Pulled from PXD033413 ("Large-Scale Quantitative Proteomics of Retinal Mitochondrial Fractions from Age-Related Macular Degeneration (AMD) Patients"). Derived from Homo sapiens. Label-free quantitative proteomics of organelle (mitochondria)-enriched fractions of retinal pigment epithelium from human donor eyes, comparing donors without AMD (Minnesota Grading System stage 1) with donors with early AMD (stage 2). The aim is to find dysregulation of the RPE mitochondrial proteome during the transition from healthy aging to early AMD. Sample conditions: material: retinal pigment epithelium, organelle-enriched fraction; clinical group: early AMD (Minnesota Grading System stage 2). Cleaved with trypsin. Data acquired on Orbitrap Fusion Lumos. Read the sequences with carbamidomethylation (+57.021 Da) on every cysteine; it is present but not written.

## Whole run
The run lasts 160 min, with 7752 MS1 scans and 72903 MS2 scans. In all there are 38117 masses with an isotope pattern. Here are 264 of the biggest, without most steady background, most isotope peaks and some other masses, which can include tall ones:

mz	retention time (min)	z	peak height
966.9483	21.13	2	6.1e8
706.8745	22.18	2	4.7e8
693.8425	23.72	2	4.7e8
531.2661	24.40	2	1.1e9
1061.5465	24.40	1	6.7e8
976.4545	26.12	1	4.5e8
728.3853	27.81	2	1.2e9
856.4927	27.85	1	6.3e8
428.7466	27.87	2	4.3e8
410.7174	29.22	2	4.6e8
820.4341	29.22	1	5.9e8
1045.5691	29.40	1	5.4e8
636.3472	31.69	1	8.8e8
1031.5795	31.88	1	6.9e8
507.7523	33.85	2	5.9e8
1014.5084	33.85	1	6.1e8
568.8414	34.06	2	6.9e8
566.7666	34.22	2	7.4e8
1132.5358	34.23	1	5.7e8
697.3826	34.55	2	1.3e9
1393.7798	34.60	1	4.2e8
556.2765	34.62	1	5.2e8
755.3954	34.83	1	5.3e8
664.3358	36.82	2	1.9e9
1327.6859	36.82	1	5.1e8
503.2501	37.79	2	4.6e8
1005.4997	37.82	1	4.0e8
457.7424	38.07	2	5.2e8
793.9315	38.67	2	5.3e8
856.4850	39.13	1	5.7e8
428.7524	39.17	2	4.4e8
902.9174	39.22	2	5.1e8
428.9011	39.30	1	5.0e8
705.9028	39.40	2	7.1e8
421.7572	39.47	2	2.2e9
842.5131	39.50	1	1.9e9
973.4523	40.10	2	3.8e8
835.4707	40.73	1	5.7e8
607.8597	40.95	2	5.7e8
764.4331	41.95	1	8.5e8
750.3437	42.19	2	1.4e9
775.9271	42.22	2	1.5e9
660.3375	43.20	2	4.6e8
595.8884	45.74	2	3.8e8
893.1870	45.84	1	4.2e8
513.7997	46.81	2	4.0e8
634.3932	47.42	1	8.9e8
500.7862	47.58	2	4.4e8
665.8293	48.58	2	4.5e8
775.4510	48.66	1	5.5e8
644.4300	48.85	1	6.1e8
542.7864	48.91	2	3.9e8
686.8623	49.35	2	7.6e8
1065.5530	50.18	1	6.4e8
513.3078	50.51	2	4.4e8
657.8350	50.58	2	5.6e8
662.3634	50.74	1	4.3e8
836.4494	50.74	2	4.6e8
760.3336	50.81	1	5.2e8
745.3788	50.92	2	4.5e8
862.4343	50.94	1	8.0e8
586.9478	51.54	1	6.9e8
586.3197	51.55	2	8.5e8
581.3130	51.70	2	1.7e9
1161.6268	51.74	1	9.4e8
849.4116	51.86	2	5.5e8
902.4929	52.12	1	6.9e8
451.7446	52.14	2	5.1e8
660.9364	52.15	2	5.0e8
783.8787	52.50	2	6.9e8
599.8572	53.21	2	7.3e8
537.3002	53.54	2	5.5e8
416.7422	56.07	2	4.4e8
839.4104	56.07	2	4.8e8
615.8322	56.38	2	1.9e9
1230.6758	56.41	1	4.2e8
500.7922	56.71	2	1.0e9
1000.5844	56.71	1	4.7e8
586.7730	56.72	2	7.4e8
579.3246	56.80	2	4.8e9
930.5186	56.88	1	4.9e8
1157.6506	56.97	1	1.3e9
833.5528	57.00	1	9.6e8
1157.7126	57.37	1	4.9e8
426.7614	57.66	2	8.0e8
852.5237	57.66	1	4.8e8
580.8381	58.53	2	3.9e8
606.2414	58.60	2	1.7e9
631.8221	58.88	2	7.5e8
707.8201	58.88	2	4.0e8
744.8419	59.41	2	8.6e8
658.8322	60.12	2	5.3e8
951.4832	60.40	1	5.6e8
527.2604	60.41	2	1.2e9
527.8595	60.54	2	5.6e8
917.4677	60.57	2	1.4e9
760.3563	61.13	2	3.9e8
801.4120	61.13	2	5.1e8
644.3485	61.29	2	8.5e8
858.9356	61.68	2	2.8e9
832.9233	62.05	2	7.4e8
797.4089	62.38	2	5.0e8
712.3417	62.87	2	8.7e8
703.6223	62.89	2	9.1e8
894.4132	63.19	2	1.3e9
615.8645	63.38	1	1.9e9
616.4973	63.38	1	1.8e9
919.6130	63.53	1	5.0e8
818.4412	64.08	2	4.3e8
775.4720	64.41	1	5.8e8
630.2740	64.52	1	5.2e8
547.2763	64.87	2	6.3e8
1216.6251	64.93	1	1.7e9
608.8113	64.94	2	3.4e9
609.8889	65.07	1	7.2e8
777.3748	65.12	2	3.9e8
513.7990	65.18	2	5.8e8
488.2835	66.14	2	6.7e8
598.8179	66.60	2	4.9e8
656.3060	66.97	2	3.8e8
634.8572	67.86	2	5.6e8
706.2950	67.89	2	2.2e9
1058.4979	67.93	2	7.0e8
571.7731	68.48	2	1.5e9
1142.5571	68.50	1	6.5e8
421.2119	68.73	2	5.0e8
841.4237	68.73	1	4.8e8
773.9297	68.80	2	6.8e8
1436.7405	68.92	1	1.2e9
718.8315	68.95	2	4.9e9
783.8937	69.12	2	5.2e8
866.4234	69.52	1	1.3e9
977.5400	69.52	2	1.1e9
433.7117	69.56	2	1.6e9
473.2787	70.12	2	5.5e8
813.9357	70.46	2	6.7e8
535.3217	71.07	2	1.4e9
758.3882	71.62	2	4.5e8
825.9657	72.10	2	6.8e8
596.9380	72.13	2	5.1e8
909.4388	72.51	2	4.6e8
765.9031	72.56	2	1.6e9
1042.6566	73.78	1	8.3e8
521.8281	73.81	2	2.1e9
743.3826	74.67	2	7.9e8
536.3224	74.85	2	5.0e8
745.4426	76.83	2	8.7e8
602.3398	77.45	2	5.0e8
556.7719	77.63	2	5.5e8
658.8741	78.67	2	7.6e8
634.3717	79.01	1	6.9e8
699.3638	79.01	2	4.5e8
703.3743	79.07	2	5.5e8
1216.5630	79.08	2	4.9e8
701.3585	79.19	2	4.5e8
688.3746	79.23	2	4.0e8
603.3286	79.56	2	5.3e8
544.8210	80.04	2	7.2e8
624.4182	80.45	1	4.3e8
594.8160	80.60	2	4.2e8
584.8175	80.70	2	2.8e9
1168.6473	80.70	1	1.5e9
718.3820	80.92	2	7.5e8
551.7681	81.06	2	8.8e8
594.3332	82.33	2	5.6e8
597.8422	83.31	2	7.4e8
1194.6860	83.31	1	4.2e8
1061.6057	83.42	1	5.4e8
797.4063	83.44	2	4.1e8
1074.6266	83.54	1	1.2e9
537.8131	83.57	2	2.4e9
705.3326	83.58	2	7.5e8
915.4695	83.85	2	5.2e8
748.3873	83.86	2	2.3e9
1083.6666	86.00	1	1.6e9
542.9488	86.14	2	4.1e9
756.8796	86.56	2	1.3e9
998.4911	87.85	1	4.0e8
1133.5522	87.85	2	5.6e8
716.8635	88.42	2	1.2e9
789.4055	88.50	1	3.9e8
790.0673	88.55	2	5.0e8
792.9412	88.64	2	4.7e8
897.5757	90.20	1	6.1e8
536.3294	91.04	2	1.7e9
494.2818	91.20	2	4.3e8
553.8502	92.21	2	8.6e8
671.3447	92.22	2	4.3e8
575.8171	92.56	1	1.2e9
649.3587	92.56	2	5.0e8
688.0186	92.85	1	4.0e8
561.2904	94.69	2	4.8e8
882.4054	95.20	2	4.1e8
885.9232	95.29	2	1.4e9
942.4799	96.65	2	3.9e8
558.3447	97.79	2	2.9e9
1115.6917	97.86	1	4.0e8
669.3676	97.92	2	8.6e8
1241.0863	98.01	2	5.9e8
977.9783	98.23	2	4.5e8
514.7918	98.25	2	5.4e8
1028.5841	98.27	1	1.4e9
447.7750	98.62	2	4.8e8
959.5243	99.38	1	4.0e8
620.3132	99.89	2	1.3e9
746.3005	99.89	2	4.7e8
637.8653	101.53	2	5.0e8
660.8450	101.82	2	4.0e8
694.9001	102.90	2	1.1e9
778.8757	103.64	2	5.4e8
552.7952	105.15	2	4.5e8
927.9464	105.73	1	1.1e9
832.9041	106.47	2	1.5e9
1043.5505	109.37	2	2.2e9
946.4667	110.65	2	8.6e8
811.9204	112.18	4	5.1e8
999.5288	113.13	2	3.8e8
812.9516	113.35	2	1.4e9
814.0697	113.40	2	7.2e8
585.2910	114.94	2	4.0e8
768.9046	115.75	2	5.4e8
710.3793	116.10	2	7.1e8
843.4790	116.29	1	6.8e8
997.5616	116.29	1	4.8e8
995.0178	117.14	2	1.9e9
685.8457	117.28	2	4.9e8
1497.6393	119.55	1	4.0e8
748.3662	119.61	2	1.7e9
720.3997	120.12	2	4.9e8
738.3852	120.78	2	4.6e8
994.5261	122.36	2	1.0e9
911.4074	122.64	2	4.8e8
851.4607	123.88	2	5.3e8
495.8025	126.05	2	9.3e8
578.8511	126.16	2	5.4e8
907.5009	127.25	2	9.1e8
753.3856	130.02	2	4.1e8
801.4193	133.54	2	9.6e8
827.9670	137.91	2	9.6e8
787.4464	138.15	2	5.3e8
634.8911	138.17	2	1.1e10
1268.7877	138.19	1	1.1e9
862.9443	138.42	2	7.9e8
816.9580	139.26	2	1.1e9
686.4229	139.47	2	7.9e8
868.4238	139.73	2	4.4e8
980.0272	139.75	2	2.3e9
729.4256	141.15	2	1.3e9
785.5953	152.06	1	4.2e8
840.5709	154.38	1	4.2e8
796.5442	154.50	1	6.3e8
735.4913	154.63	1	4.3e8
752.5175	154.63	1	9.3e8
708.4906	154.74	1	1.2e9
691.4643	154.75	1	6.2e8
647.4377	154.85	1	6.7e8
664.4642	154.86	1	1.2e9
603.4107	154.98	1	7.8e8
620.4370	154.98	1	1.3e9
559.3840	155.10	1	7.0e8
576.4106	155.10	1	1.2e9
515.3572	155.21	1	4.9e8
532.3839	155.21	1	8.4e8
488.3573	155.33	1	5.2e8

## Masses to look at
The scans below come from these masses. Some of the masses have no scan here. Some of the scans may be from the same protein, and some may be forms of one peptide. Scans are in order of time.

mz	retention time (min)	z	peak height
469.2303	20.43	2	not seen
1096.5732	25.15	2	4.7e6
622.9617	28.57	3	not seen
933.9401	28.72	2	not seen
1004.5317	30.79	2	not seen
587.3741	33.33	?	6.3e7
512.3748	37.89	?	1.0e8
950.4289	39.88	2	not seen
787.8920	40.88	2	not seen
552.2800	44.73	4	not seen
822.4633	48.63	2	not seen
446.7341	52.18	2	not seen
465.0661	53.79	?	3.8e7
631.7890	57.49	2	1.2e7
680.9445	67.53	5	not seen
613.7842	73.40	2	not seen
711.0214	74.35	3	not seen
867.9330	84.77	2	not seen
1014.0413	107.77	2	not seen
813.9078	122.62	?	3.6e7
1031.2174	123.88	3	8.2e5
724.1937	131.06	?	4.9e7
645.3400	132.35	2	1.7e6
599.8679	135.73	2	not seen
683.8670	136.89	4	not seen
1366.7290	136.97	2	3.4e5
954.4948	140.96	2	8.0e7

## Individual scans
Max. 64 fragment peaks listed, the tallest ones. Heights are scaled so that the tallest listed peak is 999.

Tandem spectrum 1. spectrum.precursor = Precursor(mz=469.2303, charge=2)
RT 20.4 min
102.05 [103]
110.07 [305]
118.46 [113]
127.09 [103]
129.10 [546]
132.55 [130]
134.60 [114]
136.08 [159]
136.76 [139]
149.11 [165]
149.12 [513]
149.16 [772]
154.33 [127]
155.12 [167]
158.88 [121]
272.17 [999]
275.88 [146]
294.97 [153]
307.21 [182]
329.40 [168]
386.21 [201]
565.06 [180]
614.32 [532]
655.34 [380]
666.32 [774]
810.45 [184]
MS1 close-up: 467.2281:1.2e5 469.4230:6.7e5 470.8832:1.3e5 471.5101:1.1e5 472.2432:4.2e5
Marked peaks: y2 +PR 272.17 | y3 +N 386.21 | immonium E 102.05 | immonium Y 136.08
Leading candidate: KYMENPR
ID confidence: 85%

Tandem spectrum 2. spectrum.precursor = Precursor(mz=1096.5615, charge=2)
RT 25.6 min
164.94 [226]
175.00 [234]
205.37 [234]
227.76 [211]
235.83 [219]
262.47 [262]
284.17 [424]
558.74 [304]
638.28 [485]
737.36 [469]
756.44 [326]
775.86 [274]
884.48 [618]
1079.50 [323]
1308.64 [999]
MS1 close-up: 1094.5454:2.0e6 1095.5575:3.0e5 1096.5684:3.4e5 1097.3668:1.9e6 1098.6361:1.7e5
Marked peaks: y2 +HK 284.17 | y11 1308.64 | b6 756.44 | b7 +Q 884.48 | b13-H2O^2 775.86
Leading candidate: LKKEEQQPEEEEALVQHK
ID confidence: 60%

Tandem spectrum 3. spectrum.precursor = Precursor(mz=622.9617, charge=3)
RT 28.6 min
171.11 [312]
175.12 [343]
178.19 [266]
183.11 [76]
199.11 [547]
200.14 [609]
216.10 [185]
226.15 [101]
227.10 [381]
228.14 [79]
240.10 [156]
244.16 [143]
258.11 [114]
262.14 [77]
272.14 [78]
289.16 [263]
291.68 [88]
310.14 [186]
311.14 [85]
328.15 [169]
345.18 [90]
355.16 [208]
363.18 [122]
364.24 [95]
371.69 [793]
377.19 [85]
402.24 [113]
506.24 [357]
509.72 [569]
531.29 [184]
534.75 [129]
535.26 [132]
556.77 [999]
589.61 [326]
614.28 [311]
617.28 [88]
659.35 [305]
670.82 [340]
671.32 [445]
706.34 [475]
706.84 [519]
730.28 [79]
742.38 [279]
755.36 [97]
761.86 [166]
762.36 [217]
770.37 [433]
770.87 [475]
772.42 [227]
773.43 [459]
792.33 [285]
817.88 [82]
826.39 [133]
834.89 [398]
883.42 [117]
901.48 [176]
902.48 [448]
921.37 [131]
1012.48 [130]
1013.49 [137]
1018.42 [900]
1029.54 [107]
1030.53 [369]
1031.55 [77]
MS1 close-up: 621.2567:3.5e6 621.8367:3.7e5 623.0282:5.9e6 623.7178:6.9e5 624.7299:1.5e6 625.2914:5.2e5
Marked peaks: y1 +R 175.12 | y5^2 291.68 | y6 +C 742.38 | y6^2 371.69 | y9^2 +PGD 506.24 | y10^2 +T 556.77 | y11^2 +D 614.28 | y12^2 +L 670.82 | y13^2 +A 706.34 | y14^2 +Q 770.37 | y15^2 +E 834.89 | y16^2 +P 883.42 | b2 +TP 199.11 | b3 +E 328.15 | b7 755.36 | y6-NH3^2 363.18 | y14-NH3^2 761.86 | y15-NH3^2 826.39 | b3-H2O 310.14 | a2 171.11 | p-NH3^3 617.28 | int PE 227.10 | int EQ-H2O 240.10 | int EQ 258.11 | int PEQ 355.16 | y12^2+i 671.32 | y13^2+i 706.84 | y14-NH3^2+i 762.36 | y14^2+i 770.87
Leading candidate: TPEQALDTPGDCPPGRR
ID confidence: 99%
Looks chimeric with: NIPEDNADMAR, charge 2, m/z 623.28; its peaks: b2 228.14 | y3 377.19 | y7 792.33 | y8 921.37 | y9 1018.42

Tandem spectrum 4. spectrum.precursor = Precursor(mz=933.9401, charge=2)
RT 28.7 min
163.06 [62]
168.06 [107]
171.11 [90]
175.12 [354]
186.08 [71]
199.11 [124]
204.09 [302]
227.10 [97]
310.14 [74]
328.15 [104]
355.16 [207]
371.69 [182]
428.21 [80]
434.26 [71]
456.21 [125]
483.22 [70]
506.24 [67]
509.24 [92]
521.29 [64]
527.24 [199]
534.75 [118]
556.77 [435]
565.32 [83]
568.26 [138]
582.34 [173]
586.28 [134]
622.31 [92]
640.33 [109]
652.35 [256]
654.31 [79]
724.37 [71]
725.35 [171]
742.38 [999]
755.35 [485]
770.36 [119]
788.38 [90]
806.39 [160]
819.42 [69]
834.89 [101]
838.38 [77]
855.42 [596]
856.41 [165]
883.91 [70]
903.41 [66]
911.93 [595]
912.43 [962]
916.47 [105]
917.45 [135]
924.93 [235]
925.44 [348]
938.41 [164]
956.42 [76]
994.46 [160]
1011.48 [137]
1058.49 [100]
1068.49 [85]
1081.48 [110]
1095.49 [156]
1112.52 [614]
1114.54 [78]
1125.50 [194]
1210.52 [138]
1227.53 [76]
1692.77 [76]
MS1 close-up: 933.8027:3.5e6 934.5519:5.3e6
Same neutral mass as scan 3, in a different charge state and at about the same time. Shared peaks include that scan's b3, b7, y1, y6, y9^2, y10^2, y14^2 and y15^2.
Marked peaks: y1 +R 175.12 | y5 582.34 | y6 +C 742.38 | y9 +PGD 1011.48 | y9^2 506.24 | y10 +T 1112.52 | y10^2 556.77 | y14^2 770.36 | y15^2 +E 834.89 | b2 +TP 199.11 | b3 +E 328.15 | b4 +Q 456.21 | b5 +A 527.24 | b6 +L 640.33 | b7 +D 755.35 | b8 +T 856.41 | b11 +PGD 1125.50 | b16 1692.77 | y5-NH3 565.32 | y6-NH3 725.35 | y9-NH3 994.46 | y10-NH3 1095.49 | y11-NH3 1210.52 | b3-H2O 310.14 | b5-H2O 509.24 | b6-H2O 622.31 | a2 171.11 | a4 428.21 | p-H2O^2 924.93 | int PE 227.10 | int PEQ 355.16 | int PEQALD 654.31 | p-H2O^2+i 925.44
Leading candidate: TPEQALDTPGDCPPGRR
ID confidence: 99%

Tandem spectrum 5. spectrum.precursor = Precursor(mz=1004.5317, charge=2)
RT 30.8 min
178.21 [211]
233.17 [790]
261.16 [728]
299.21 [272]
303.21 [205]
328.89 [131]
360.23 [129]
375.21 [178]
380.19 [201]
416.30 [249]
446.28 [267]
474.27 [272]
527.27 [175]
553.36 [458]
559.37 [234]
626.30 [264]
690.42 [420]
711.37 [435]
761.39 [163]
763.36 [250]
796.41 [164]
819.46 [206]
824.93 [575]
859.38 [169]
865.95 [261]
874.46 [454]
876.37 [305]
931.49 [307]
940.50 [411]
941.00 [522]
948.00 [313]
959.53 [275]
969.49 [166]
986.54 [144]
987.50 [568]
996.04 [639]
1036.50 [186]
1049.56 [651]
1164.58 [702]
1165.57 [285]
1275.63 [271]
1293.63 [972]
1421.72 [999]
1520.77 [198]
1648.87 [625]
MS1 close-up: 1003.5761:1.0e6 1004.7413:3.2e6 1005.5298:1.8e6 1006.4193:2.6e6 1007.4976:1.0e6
Marked peaks: no assignments
Leading candidate: not identified

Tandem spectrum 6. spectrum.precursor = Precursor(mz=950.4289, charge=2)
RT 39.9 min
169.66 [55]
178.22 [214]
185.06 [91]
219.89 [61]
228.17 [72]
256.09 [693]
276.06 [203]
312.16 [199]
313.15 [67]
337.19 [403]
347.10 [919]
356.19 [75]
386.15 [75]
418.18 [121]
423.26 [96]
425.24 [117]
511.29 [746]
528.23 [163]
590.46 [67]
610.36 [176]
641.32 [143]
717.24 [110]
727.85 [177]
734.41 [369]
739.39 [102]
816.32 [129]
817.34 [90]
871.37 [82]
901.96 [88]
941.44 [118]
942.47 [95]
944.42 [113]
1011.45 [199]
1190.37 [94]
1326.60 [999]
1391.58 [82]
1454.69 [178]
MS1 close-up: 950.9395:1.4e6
Marked peaks: y5 511.29 | y6 +V 610.36 | y7 +E 739.39 | y12 1326.60 | y13 +K 1454.69 | y13^2 727.85 | b2 +DC 276.06 | b3 +A 347.10 | int VK 228.17 | int PCQ 386.15
Leading candidate: DCAVKPCQSDEVPD(-18.01)GIK
ID confidence: 85%

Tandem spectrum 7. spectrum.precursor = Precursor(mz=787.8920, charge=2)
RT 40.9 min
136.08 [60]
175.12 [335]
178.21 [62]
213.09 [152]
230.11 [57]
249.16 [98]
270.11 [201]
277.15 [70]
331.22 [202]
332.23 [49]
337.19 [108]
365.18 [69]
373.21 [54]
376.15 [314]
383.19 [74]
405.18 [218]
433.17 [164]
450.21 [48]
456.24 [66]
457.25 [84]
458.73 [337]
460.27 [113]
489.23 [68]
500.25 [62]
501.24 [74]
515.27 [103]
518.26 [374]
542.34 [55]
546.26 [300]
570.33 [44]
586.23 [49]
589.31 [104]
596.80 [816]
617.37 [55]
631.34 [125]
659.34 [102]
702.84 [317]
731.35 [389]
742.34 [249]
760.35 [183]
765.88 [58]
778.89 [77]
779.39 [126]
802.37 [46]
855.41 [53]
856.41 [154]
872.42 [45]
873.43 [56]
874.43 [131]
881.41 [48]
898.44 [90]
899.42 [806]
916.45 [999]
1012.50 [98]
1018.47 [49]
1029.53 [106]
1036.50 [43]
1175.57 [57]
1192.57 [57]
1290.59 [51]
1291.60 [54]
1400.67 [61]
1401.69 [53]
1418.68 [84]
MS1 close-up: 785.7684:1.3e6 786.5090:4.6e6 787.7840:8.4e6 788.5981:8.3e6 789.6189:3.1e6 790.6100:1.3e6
Marked peaks: y1 +R 175.12 | y2 +R 331.22 | y3 +E 460.27 | y4 +E 589.31 | y7 +PTE 916.45 | y7^2 458.73 | y8 +I 1029.53 | y8^2 515.27 | y9^2 +Y 596.80 | y11^2 +PD 702.84 | y12^2 +G 731.35 | b4 383.19 | b5 +Y 546.26 | b6 +I 659.34 | b12 1400.67 | y6-NH3 802.37 | y7-H2O 898.44 | y7-NH3 899.42 | y7-NH3^2 450.21 | y8-NH3 1012.50 | y9-NH3 1175.57 | y10-NH3 1290.59 | b4-H2O 365.18 | a5 518.26 | a6 631.34 | p-H2O^2 778.89 | p-NH3^2 779.39 | int PD 213.09 | int YI-CO 249.16 | int GPD 270.11 | int YI 277.15 | int PDY 376.15 | int GPDY 433.17 | int PDYI 489.23 | int PTEEER 742.34 | immonium Y 136.08 | y10-NH3+i 1291.60
Leading candidate: IGPDYIPTEEERR
ID confidence: 99%

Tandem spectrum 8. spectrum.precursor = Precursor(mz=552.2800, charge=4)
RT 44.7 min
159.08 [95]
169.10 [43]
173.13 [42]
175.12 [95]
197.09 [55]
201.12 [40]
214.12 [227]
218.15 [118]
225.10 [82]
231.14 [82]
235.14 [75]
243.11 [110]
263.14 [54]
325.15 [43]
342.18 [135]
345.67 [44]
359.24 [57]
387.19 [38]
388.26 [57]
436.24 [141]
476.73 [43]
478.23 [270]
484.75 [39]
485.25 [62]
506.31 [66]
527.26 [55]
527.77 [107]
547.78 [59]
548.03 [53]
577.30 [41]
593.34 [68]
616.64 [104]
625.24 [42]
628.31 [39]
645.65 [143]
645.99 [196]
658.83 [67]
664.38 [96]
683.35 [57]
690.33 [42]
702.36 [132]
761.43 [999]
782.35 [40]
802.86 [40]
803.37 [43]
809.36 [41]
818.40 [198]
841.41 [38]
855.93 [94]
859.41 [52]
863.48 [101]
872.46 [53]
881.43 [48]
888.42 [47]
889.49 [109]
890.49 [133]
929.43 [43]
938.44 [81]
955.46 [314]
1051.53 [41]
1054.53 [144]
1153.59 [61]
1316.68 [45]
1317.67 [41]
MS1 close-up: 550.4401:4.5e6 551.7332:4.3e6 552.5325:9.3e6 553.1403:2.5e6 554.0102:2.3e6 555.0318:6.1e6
Marked peaks: y2 +AK 218.15 | y4 +GL 388.26 | y8 818.40 | y9 +H 955.46 | y9^2 478.23 | y10 +V 1054.53 | y10^2 527.77 | y11 +V 1153.59 | y11^2 577.30 | y12^2 +Y 658.83 | y16^2 855.93 | y17^3 +H 616.64 | y18^3 +S 645.65 | y19^3 +I 683.35 | y20^3 +G 702.36 | b2 +TG 159.08 | b7 690.33 | b7^2 345.67 | b10^2 +TVY 527.26 | b18^2 938.44 | y2-NH3 201.12 | b8-H2O^2 387.19 | b18-H2O^2 929.43 | p-H2O^4 547.78 | p-NH3^4 548.03 | int SH 225.10 | int VY-CO 235.14 | int VY 263.14 | y18^3+i 645.99
Leading candidate: TGISHGHTVYVVHD(-18.01)GFEGLAK
ID confidence: 75%
Other possibilities: TGISHGHTVYVVHDGFE(-18.01)GLAK (10%)
The peaks do not settle the modification site.

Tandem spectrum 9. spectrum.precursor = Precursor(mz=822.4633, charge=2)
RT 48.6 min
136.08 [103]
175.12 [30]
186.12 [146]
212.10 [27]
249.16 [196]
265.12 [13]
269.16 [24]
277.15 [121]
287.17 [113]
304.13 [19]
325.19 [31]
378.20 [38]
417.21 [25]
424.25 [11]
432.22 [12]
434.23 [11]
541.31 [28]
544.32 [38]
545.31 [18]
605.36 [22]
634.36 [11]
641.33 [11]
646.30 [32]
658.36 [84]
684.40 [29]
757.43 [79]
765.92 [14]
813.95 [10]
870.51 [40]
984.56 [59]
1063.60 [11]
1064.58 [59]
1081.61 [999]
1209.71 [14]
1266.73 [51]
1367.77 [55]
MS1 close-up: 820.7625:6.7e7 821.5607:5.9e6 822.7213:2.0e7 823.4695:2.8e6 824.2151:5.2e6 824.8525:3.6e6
Marked peaks: y1 +R 175.12 | y5 544.32 | y6 +N 658.36 | y7 +V 757.43 | y8 +L 870.51 | y9 +N 984.56 | y10 +P 1081.61 | y10^2 541.31 | y11 +K 1209.71 | y11^2 605.36 | y12 +G 1266.73 | y13 +T 1367.77 | y13^2 684.40 | y14^2 +Y 765.92 | b2 +LY 277.15 | b3 +T 378.20 | y10-NH3 1064.58 | b4-H2O 417.21 | b5-H2O 545.31 | a2 249.16 | p-NH3^2 813.95 | int GK 186.12 | int PN 212.10 | int YT 265.12 | int TGK-H2O 269.16 | int TGK 287.17 | int PNL 325.19 | int PNLV 424.25 | immonium Y 136.08
Leading candidate: LYTGKPNLVNGLQAR
ID confidence: 99%

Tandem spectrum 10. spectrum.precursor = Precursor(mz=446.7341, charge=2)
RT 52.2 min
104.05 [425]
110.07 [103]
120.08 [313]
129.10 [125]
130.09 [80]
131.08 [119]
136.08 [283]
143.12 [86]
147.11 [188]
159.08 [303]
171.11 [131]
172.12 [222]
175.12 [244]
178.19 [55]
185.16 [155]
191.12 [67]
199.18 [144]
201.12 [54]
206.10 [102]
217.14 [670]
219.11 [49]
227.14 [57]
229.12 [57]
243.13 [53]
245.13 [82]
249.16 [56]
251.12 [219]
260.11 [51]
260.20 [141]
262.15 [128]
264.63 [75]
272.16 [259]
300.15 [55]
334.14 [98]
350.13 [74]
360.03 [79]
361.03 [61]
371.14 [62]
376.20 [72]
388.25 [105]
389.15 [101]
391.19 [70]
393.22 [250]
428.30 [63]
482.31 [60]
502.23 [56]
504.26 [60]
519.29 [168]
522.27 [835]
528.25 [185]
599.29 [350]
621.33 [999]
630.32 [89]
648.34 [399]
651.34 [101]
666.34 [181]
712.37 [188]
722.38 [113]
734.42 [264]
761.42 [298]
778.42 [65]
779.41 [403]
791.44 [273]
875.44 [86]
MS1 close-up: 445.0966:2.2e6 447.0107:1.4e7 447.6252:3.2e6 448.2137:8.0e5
Marked peaks: y1 +K 147.11 | y2 +I 260.20 | y4 +GA 388.25 | y5 +M 519.29 | y6 +E 648.34 | y7 +L 761.42 | b2 +ML 245.13 | y1-H2O 129.10 | y1-NH3 130.09 | y6-H2O 630.32 | a2 217.14 | int MGA 260.11 | int EMGA 389.15 | immonium M 104.05
Leading candidate: MLEMGAIK
ID confidence: 95%
Looks chimeric with: TGLVEFAR, charge 2, m/z 446.75; its peaks: b2 159.08 | y1 175.12 | b3 272.16 | y3 393.22 | y4 522.27 | y5 621.33 | y6 734.42 | y7 791.44

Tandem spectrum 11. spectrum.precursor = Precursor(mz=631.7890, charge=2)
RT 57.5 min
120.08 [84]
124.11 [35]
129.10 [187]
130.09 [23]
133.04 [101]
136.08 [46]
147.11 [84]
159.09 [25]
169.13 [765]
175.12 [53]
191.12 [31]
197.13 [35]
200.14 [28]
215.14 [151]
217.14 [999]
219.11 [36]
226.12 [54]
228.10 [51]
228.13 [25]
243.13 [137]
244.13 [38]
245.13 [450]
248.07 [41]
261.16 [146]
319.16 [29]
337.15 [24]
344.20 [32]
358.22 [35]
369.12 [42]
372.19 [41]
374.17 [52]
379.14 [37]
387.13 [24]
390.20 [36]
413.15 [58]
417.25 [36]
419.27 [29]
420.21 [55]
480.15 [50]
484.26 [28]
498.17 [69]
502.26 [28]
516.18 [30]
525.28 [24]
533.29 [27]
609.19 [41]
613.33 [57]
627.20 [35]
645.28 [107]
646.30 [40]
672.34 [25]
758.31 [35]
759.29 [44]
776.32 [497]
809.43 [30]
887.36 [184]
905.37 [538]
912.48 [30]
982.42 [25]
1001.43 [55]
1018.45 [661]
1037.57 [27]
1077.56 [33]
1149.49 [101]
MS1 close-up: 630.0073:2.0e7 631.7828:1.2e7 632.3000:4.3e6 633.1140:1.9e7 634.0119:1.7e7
Marked peaks: y1 +K 147.11 | y2 +N 261.16 | y3 +E 390.20 | y6 +D(-18.01)GT 645.28 | y7 +M 776.32 | y8 +E 905.37 | y9 +I 1018.45 | y10 +M 1149.49 | b2 +LM 245.13 | b3 +I 358.22 | y1-H2O 129.10 | y1-NH3 130.09 | y2-NH3 244.13 | y3-H2O 372.19 | y7-H2O 758.31 | y7-NH3 759.29 | y8-H2O 887.36 | y9-NH3 1001.43 | a2 217.14 | int IE-CO 215.14 | int IE 243.13 | int MIE 374.17 | int MD(-18.01)GT 387.13
Leading candidate: LMIEMD(-18.01)GTENK
ID confidence: 65%
Other possibilities: LMIEMDGT(-18.01)ENK (25%)
The peaks do not settle the modification site.

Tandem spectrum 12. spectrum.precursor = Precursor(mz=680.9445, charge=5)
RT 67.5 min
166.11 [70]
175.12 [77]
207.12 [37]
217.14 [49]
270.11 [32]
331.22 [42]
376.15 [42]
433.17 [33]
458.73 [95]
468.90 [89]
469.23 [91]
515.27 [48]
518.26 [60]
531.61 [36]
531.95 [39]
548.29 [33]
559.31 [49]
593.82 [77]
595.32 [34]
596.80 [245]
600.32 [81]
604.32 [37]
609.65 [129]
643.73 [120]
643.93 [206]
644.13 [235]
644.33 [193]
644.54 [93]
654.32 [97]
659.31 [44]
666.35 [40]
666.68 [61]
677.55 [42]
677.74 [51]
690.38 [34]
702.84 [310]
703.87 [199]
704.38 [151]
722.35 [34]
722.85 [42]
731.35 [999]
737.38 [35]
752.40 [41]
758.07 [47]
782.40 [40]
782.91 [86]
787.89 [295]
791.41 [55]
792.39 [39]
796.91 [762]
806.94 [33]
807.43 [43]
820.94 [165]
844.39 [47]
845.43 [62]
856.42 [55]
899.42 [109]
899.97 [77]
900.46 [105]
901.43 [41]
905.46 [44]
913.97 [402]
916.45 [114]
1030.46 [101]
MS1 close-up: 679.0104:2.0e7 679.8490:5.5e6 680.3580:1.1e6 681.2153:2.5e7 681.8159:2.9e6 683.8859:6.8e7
Compared with scan 7, this peptide measures about 1825.92 Da heavier. The peaks in common include scan 7's y1, y2, y7, y7^2, y8^2, y9^2, y11^2 and y12^2.
Marked peaks: y1 +R 175.12 | y2 +R 331.22 | y2^2 166.11 | y7 916.45 | y7^2 458.73 | y8^2 +I 515.27 | y9^2 +Y 596.80 | y10^2 +D 654.32 | y11^2 +P 702.84 | y11^3 468.90 | y12^2 +G 731.35 | y13^2 +I 787.89 | y14^2 +H 856.42 | y19^3 758.07 | y27^5 643.73 | b9 1030.46 | b14^2 796.91 | b14^3 531.61 | b16^2 +PH 913.97 | b16^3 609.65 | b18^3 +IG 666.35 | y7-NH3 899.42 | y12-H2O^2 722.35 | b16-NH3^2 905.46 | p-NH3^5 677.55 | int GPD 270.11 | int PDY 376.15 | int GPDY 433.17 | y11^3+i 469.23 | b14^3+i 531.95 | y27^5+i 643.93 | y27^5+2i 644.13 | y27^5+3i 644.33 | b18^3+i 666.68 | p-NH3^5+i 677.74 | y12-H2O^2+i 722.85
Leading candidate: ADFREPNAEVPRPIPHIGPDYIPTEEERR
ID confidence: 99%

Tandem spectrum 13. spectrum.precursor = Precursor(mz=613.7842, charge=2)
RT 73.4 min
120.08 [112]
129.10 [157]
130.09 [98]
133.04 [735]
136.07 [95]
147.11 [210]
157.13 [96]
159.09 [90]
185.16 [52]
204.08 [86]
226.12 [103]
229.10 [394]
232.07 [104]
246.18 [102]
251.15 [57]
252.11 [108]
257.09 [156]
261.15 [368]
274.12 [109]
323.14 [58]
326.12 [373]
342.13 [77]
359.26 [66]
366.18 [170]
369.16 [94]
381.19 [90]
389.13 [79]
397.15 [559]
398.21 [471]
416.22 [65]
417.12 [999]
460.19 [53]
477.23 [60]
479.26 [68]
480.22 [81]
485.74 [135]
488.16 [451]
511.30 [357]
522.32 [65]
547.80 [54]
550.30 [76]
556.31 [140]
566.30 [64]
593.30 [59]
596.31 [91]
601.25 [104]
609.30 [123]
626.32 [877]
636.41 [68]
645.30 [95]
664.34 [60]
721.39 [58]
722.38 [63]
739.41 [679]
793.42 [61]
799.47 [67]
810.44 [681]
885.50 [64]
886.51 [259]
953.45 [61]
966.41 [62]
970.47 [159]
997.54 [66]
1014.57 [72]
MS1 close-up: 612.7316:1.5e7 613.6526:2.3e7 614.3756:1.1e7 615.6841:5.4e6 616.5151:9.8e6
Marked peaks: no assignments
Leading candidate: no reliable match

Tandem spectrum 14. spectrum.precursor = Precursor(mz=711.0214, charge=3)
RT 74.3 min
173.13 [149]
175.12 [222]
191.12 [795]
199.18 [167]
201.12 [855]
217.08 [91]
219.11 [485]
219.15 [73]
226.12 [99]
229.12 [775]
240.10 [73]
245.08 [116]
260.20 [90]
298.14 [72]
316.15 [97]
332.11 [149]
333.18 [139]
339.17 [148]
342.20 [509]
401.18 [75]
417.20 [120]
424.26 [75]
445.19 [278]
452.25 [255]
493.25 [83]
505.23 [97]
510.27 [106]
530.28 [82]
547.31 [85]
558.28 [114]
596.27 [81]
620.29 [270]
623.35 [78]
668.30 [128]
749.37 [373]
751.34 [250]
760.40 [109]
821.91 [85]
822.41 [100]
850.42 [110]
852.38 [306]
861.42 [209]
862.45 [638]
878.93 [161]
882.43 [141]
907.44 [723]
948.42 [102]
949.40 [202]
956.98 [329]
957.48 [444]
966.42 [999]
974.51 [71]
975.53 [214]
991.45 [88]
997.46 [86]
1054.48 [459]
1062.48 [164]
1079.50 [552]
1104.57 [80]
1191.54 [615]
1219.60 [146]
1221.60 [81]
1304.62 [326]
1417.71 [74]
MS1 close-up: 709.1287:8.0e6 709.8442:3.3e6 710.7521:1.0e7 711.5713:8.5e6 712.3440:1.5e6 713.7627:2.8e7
Marked peaks: y1 +R 175.12 | y5 505.23 | y6 +Y 668.30 | y8 +TI 882.43 | y9 +D 997.46 | y10 +G 1054.48 | y11 +H 1191.54 | y11^2 596.27 | y12 +L 1304.62 | y13 +L 1417.71 | y15^2 +PQ 821.91 | y16^2 +G 850.42 | y17^2 +G 878.93 | y18^2 +G 907.44 | y19^2 +V 956.98 | b2 +AF 219.11 | a2 191.12 | y15^2+i 822.41 | y19^2+i 957.48
Leading candidate: AFVGGGPQLLHGDTIYSGADR
ID confidence: 99%
Looks chimeric with: ISDEILSDTIGEK, charge 2, m/z 710.36; its peaks: b2 201.12 | b3 316.15 | y3 333.18 | b4 445.19 | y5 547.31 | b5 558.28 | y7 749.37 | y8 862.45 | y9 975.53 | y10 1104.57 | y11 1219.60

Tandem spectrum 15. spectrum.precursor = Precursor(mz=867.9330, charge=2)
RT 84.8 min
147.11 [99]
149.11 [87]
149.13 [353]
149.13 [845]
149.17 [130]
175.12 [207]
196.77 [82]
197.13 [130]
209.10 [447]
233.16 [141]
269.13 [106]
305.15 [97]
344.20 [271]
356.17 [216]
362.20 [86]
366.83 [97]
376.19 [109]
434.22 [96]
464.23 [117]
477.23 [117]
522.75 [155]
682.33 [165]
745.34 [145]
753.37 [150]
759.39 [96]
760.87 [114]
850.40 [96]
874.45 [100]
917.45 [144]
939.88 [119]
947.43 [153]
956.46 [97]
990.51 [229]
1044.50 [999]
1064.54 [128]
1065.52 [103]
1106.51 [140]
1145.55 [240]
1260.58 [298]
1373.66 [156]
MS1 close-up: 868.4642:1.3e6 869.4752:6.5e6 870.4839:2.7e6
Marked peaks: y1 +R 175.12 | y4 +SAM 464.23 | y6 +AF 682.33 | y7 +A 753.37 | y10 +PGH 1044.50 | y10^2 522.75 | y11 +T 1145.55 | y12 +D 1260.58 | y13 +L 1373.66 | y14^2 +F 760.87 | b3 +ITF 362.20 | b2-H2O 197.13 | b3-H2O 344.20 | int HA 209.10 | int FLD 376.19 | int TFLD 477.23
Leading candidate: ITFLDTPGHAAFSAMR
ID confidence: 99%

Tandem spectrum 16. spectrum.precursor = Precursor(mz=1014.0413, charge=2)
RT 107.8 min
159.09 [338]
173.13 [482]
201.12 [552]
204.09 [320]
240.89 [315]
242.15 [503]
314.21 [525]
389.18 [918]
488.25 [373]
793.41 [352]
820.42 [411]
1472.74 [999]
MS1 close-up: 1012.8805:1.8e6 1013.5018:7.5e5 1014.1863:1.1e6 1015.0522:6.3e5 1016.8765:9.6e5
Marked peaks: y13 1472.74 | y14^2 +L 793.41 | b2 +SL 201.12 | b3 +L 314.21 | a2 173.13 | int LQ 242.15
Leading candidate: SLLQLPENHTAFSTLIDK
ID confidence: 60%

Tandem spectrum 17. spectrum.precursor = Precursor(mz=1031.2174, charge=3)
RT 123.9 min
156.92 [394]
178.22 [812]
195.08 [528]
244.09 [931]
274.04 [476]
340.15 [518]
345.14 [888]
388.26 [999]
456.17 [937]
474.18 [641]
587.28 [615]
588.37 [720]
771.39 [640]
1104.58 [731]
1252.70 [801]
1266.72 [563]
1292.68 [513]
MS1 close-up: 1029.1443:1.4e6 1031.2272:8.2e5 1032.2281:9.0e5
Marked peaks: no assignments
Leading candidate: unknown

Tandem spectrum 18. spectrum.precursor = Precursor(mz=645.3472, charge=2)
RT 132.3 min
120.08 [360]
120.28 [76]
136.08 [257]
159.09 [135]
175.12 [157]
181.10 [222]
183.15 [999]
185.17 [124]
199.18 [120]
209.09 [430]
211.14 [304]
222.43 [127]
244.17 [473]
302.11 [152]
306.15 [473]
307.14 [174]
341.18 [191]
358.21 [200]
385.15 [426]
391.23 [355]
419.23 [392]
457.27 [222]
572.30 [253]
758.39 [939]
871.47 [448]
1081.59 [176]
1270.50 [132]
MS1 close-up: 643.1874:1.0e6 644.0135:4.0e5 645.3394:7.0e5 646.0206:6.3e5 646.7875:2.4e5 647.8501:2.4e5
Marked peaks: y2 +PK 244.17 | y3 +N 358.21 | y4 +V 457.27 | y5 +D 572.30 | y6 +W 758.39 | y7 +I 871.47 | y9 +PL 1081.59 | b2 +(-17.03)-QP 209.09 | b3 +P 306.15 | b4 +L 419.23 | y3-NH3 341.18 | a2 181.10 | a4 391.23 | int PL-CO 183.15 | int PL 211.14 | int WD 302.11 | immonium W 159.09
Leading candidate: (-17.03)-QPPLIWDVNPK
ID confidence: 99%

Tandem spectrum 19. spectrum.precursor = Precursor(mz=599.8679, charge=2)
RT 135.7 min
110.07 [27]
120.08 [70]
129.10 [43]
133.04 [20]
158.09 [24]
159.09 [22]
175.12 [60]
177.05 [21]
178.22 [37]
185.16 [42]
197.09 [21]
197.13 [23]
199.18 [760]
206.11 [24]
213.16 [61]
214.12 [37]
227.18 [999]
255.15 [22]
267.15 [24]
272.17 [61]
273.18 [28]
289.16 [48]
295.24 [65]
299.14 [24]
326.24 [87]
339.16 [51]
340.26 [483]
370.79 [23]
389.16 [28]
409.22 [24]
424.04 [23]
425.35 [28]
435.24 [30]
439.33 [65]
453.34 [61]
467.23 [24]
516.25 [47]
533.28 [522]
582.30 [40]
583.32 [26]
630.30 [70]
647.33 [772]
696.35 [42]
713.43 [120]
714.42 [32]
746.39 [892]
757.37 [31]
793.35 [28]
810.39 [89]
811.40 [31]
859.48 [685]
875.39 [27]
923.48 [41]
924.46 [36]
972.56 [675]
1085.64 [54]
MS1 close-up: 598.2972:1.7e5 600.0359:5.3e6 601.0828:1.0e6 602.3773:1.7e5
Marked peaks: y1 +R 175.12 | y3 +GG 289.16 | y5 +PF 533.28 | y5^2 267.15 | y6 +N 647.33 | y7 +V 746.39 | y8 +L 859.48 | y9 +L 972.56 | y10 +L 1085.64 | b2 +LL 227.18 | b3 +L 340.26 | b4 +L 453.34 | y1-NH3 158.09 | y5-NH3 516.25 | y6-NH3 630.30 | a2 199.18 | a4 425.35 | int LV-CO 185.16 | int LV 213.16 | int VN 214.12 | int LLV 326.24 | int LLLV 439.33 | immonium F 120.08
Leading candidate: LLLLVNPFGGR
ID confidence: 99%
Looks chimeric with: SGTASVVCLLNNFYPR, charge 3, m/z 599.97; its peaks: y2 272.17 | y3 435.24 | y4 582.30 | y5 696.35 | y6 810.39 | y7 923.48

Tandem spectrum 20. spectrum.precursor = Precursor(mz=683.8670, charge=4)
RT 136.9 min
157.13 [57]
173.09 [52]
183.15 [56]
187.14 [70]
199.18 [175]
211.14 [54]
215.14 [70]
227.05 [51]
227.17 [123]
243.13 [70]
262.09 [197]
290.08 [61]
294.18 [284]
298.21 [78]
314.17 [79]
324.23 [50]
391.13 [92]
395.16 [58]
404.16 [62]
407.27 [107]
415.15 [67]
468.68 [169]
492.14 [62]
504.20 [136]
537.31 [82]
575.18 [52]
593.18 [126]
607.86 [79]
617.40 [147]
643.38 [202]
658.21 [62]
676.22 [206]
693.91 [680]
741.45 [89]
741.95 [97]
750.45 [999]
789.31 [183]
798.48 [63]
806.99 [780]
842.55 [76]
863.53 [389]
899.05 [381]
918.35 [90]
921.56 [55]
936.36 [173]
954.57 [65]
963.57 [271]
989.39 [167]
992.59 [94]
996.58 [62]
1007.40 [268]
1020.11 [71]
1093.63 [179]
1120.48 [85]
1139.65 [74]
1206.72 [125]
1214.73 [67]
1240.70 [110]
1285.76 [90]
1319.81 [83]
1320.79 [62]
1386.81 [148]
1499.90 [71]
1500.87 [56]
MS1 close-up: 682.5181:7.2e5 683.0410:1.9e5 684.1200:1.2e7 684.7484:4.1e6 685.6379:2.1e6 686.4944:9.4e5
Marked peaks: y2 +FK 294.18 | y3 +L 407.27 | y5 +PL 617.40 | y7 +PK 842.55 | y10 +SER 1214.73 | y10^2 607.86 | y11 +A 1285.76 | y11^2 643.38 | y12 +T 1386.81 | y12^2 693.91 | y13 +L 1499.90 | y13^2 750.45 | y14^2 +L 806.99 | y15^2 +L 863.53 | y16^2 +A 899.05 | y17^2 +E 963.57 | y18^2 +L 1020.11 | b2 +TC 262.09 | b3 +E 391.13 | b5 +SD 593.18 | b8 +TLE 936.36 | b9 +A 1007.40 | b10 +L 1120.48 | y13-H2O^2 741.45 | y14-NH3^2 798.48 | y17-H2O^2 954.57 | b5-H2O 575.18 | b6-H2O 676.22 | b7-H2O 789.31 | b8-H2O 918.35 | b9-H2O 989.39 | int TA 173.09 | int PL-CO 183.15 | int TL-CO 187.14 | int LL-CO 199.18 | int PL 211.14 | int TL 215.14 | int LL 227.17 | int LE 243.13 | int CE 290.08 | int ALL 298.21 | int LEA 314.17 | int PLL 324.23 | int CESD 492.14 | y13-H2O^2+i 741.95
Leading candidate: TCESDTLEALLLTASERPKPLLFK
ID confidence: 99%

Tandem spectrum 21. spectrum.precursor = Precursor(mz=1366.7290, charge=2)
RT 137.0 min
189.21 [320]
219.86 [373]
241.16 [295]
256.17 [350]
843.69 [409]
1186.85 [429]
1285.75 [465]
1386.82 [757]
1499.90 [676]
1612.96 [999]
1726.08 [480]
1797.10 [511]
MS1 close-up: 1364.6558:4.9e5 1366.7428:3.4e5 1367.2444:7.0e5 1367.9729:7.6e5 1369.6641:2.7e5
The same neutral mass as scan 20, in a different charge state and at about the same time. Shared peaks include scan 20's y11, y12 and y13.
Marked peaks: y11 1285.75 | y12 +T 1386.82 | y13 +L 1499.90 | y14 +L 1612.96 | y15 +L 1726.08 | y16 +A 1797.10
Leading candidate: TCESDTLEALLLTASERPKPLLFK
ID confidence: 90%

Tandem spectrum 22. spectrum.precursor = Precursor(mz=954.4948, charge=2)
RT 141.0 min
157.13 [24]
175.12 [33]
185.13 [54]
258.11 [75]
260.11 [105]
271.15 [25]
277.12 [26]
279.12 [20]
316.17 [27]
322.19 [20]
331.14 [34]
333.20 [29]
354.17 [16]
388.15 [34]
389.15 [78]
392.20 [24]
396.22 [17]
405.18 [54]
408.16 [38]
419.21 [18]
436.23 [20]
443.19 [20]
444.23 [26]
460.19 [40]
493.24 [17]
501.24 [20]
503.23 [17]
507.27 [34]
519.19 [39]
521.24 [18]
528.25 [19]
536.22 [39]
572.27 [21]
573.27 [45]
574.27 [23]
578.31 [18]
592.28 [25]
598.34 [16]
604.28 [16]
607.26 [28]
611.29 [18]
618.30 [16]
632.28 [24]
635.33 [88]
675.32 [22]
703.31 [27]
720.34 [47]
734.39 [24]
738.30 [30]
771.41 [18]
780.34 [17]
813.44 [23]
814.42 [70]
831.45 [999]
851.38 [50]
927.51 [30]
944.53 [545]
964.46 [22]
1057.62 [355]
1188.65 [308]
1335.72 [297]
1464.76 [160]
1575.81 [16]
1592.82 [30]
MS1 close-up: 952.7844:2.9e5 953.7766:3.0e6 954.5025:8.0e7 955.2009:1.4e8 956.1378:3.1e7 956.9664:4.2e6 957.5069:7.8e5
Marked peaks: y1 +R 175.12 | y2 +F 322.19 | y3 +N 436.23 | y4 +A 507.27 | y5 +A 578.31 | y6 +G 635.33 | y7 +V 734.39 | y8 +P 831.45 | y9 +L 944.53 | y10 +I 1057.62 | y11 +M 1188.65 | y12 +F 1335.72 | y13 +E 1464.76 | y14 +Q 1592.82 | b2 +LA 185.13 | b3 +M 316.17 | b4 +Q 444.23 | b5 +E 573.27 | b6 +F 720.34 | b7 +M 851.38 | b8 +I 964.46 | y3-NH3 419.21 | y6-NH3 618.30 | y8-NH3 814.42 | y9-NH3 927.51 | y14-NH3 1575.81 | b6-NH3 703.31 | a2 157.13 | int QE 258.11 | int MQ 260.11 | int EF 277.12 | int FM 279.12 | int AMQ 331.14 | int MQE 389.15 | int FMI 392.20 | int PVGAA 396.22 | int QEF 405.18 | int EFM 408.16 | int AMQE 460.19 | int EFMI 521.24 | int MQEF 536.22
Leading candidate: LAMQEFMILPVGAANFR
ID confidence: 99%

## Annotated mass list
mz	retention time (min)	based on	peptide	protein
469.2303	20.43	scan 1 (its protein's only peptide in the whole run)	KYMENPR	MIS18BP1 (rests on one peptide)
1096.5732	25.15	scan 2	LKKEEQQPEEEEALVQHK (uncertain)	WDR91, if the peptide is right
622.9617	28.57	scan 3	TPEQALDTPGDCPPGRR	TMEM175
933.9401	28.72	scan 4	TPEQALDTPGDCPPGRR	TMEM175
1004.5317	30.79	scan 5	unknown	-
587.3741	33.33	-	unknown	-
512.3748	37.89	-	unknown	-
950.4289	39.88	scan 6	DCAVKPCQSDEVPD(-18.01)GIK	ERO1A
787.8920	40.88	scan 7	IGPDYIPTEEERR	OCIAD1
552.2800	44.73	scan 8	TGISHGHTVYVVHD(-18.01)GFEGLAK (site uncertain)	PFKL
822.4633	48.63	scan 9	LYTGKPNLVNGLQAR	ERG28
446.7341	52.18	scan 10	MLEMGAIK	ST3GAL4
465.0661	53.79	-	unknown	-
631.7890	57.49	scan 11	LMIEMD(-18.01)GTENK (site uncertain)	ENO1
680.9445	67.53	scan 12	ADFREPNAEVPRPIPHIGPDYIPTEEERR	OCIAD1
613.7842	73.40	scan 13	unknown	-
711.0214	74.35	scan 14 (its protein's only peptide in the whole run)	AFVGGGPQLLHGDTIYSGADR	B9D2 (rests on one peptide)
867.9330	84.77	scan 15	ITFLDTPGHAAFSAMR	MTIF2
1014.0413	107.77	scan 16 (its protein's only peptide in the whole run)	SLLQLPENHTAFSTLIDK (uncertain)	TBC1D31, if the peptide is right (rests on one peptide)
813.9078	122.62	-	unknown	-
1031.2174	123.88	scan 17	unknown	-
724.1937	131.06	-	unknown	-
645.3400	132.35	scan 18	(-17.03)-QPPLIWDVNPK	ST3GAL4
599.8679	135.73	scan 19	LLLLVNPFGGR	SPHK2
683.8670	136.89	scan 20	TCESDTLEALLLTASERPKPLLFK	UGGT1
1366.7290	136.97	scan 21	TCESDTLEALLLTASERPKPLLFK	UGGT1
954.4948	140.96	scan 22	LAMQEFMILPVGAANFR	ENO1

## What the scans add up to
- Scans 7 and 12: 2 peptides of OCIA domain-containing protein 1 (OCIAD1, Q9NX40). These scans cover residues 5-33 of its 245 residues.
- Scans 10 and 18: 2 peptides of CMP-N-acetylneuraminate-beta-galactosamide-alpha-2,3-sialyltransferase 4 (ST3GAL4, Q11206). These scans cover residues 217-227 and 321-328 of its 333 residues.
- Scans 11 and 22: 2 peptides of Alpha-enolase (ENO1, P06733). These scans cover residues 93-103 and 163-179 of its 434 residues.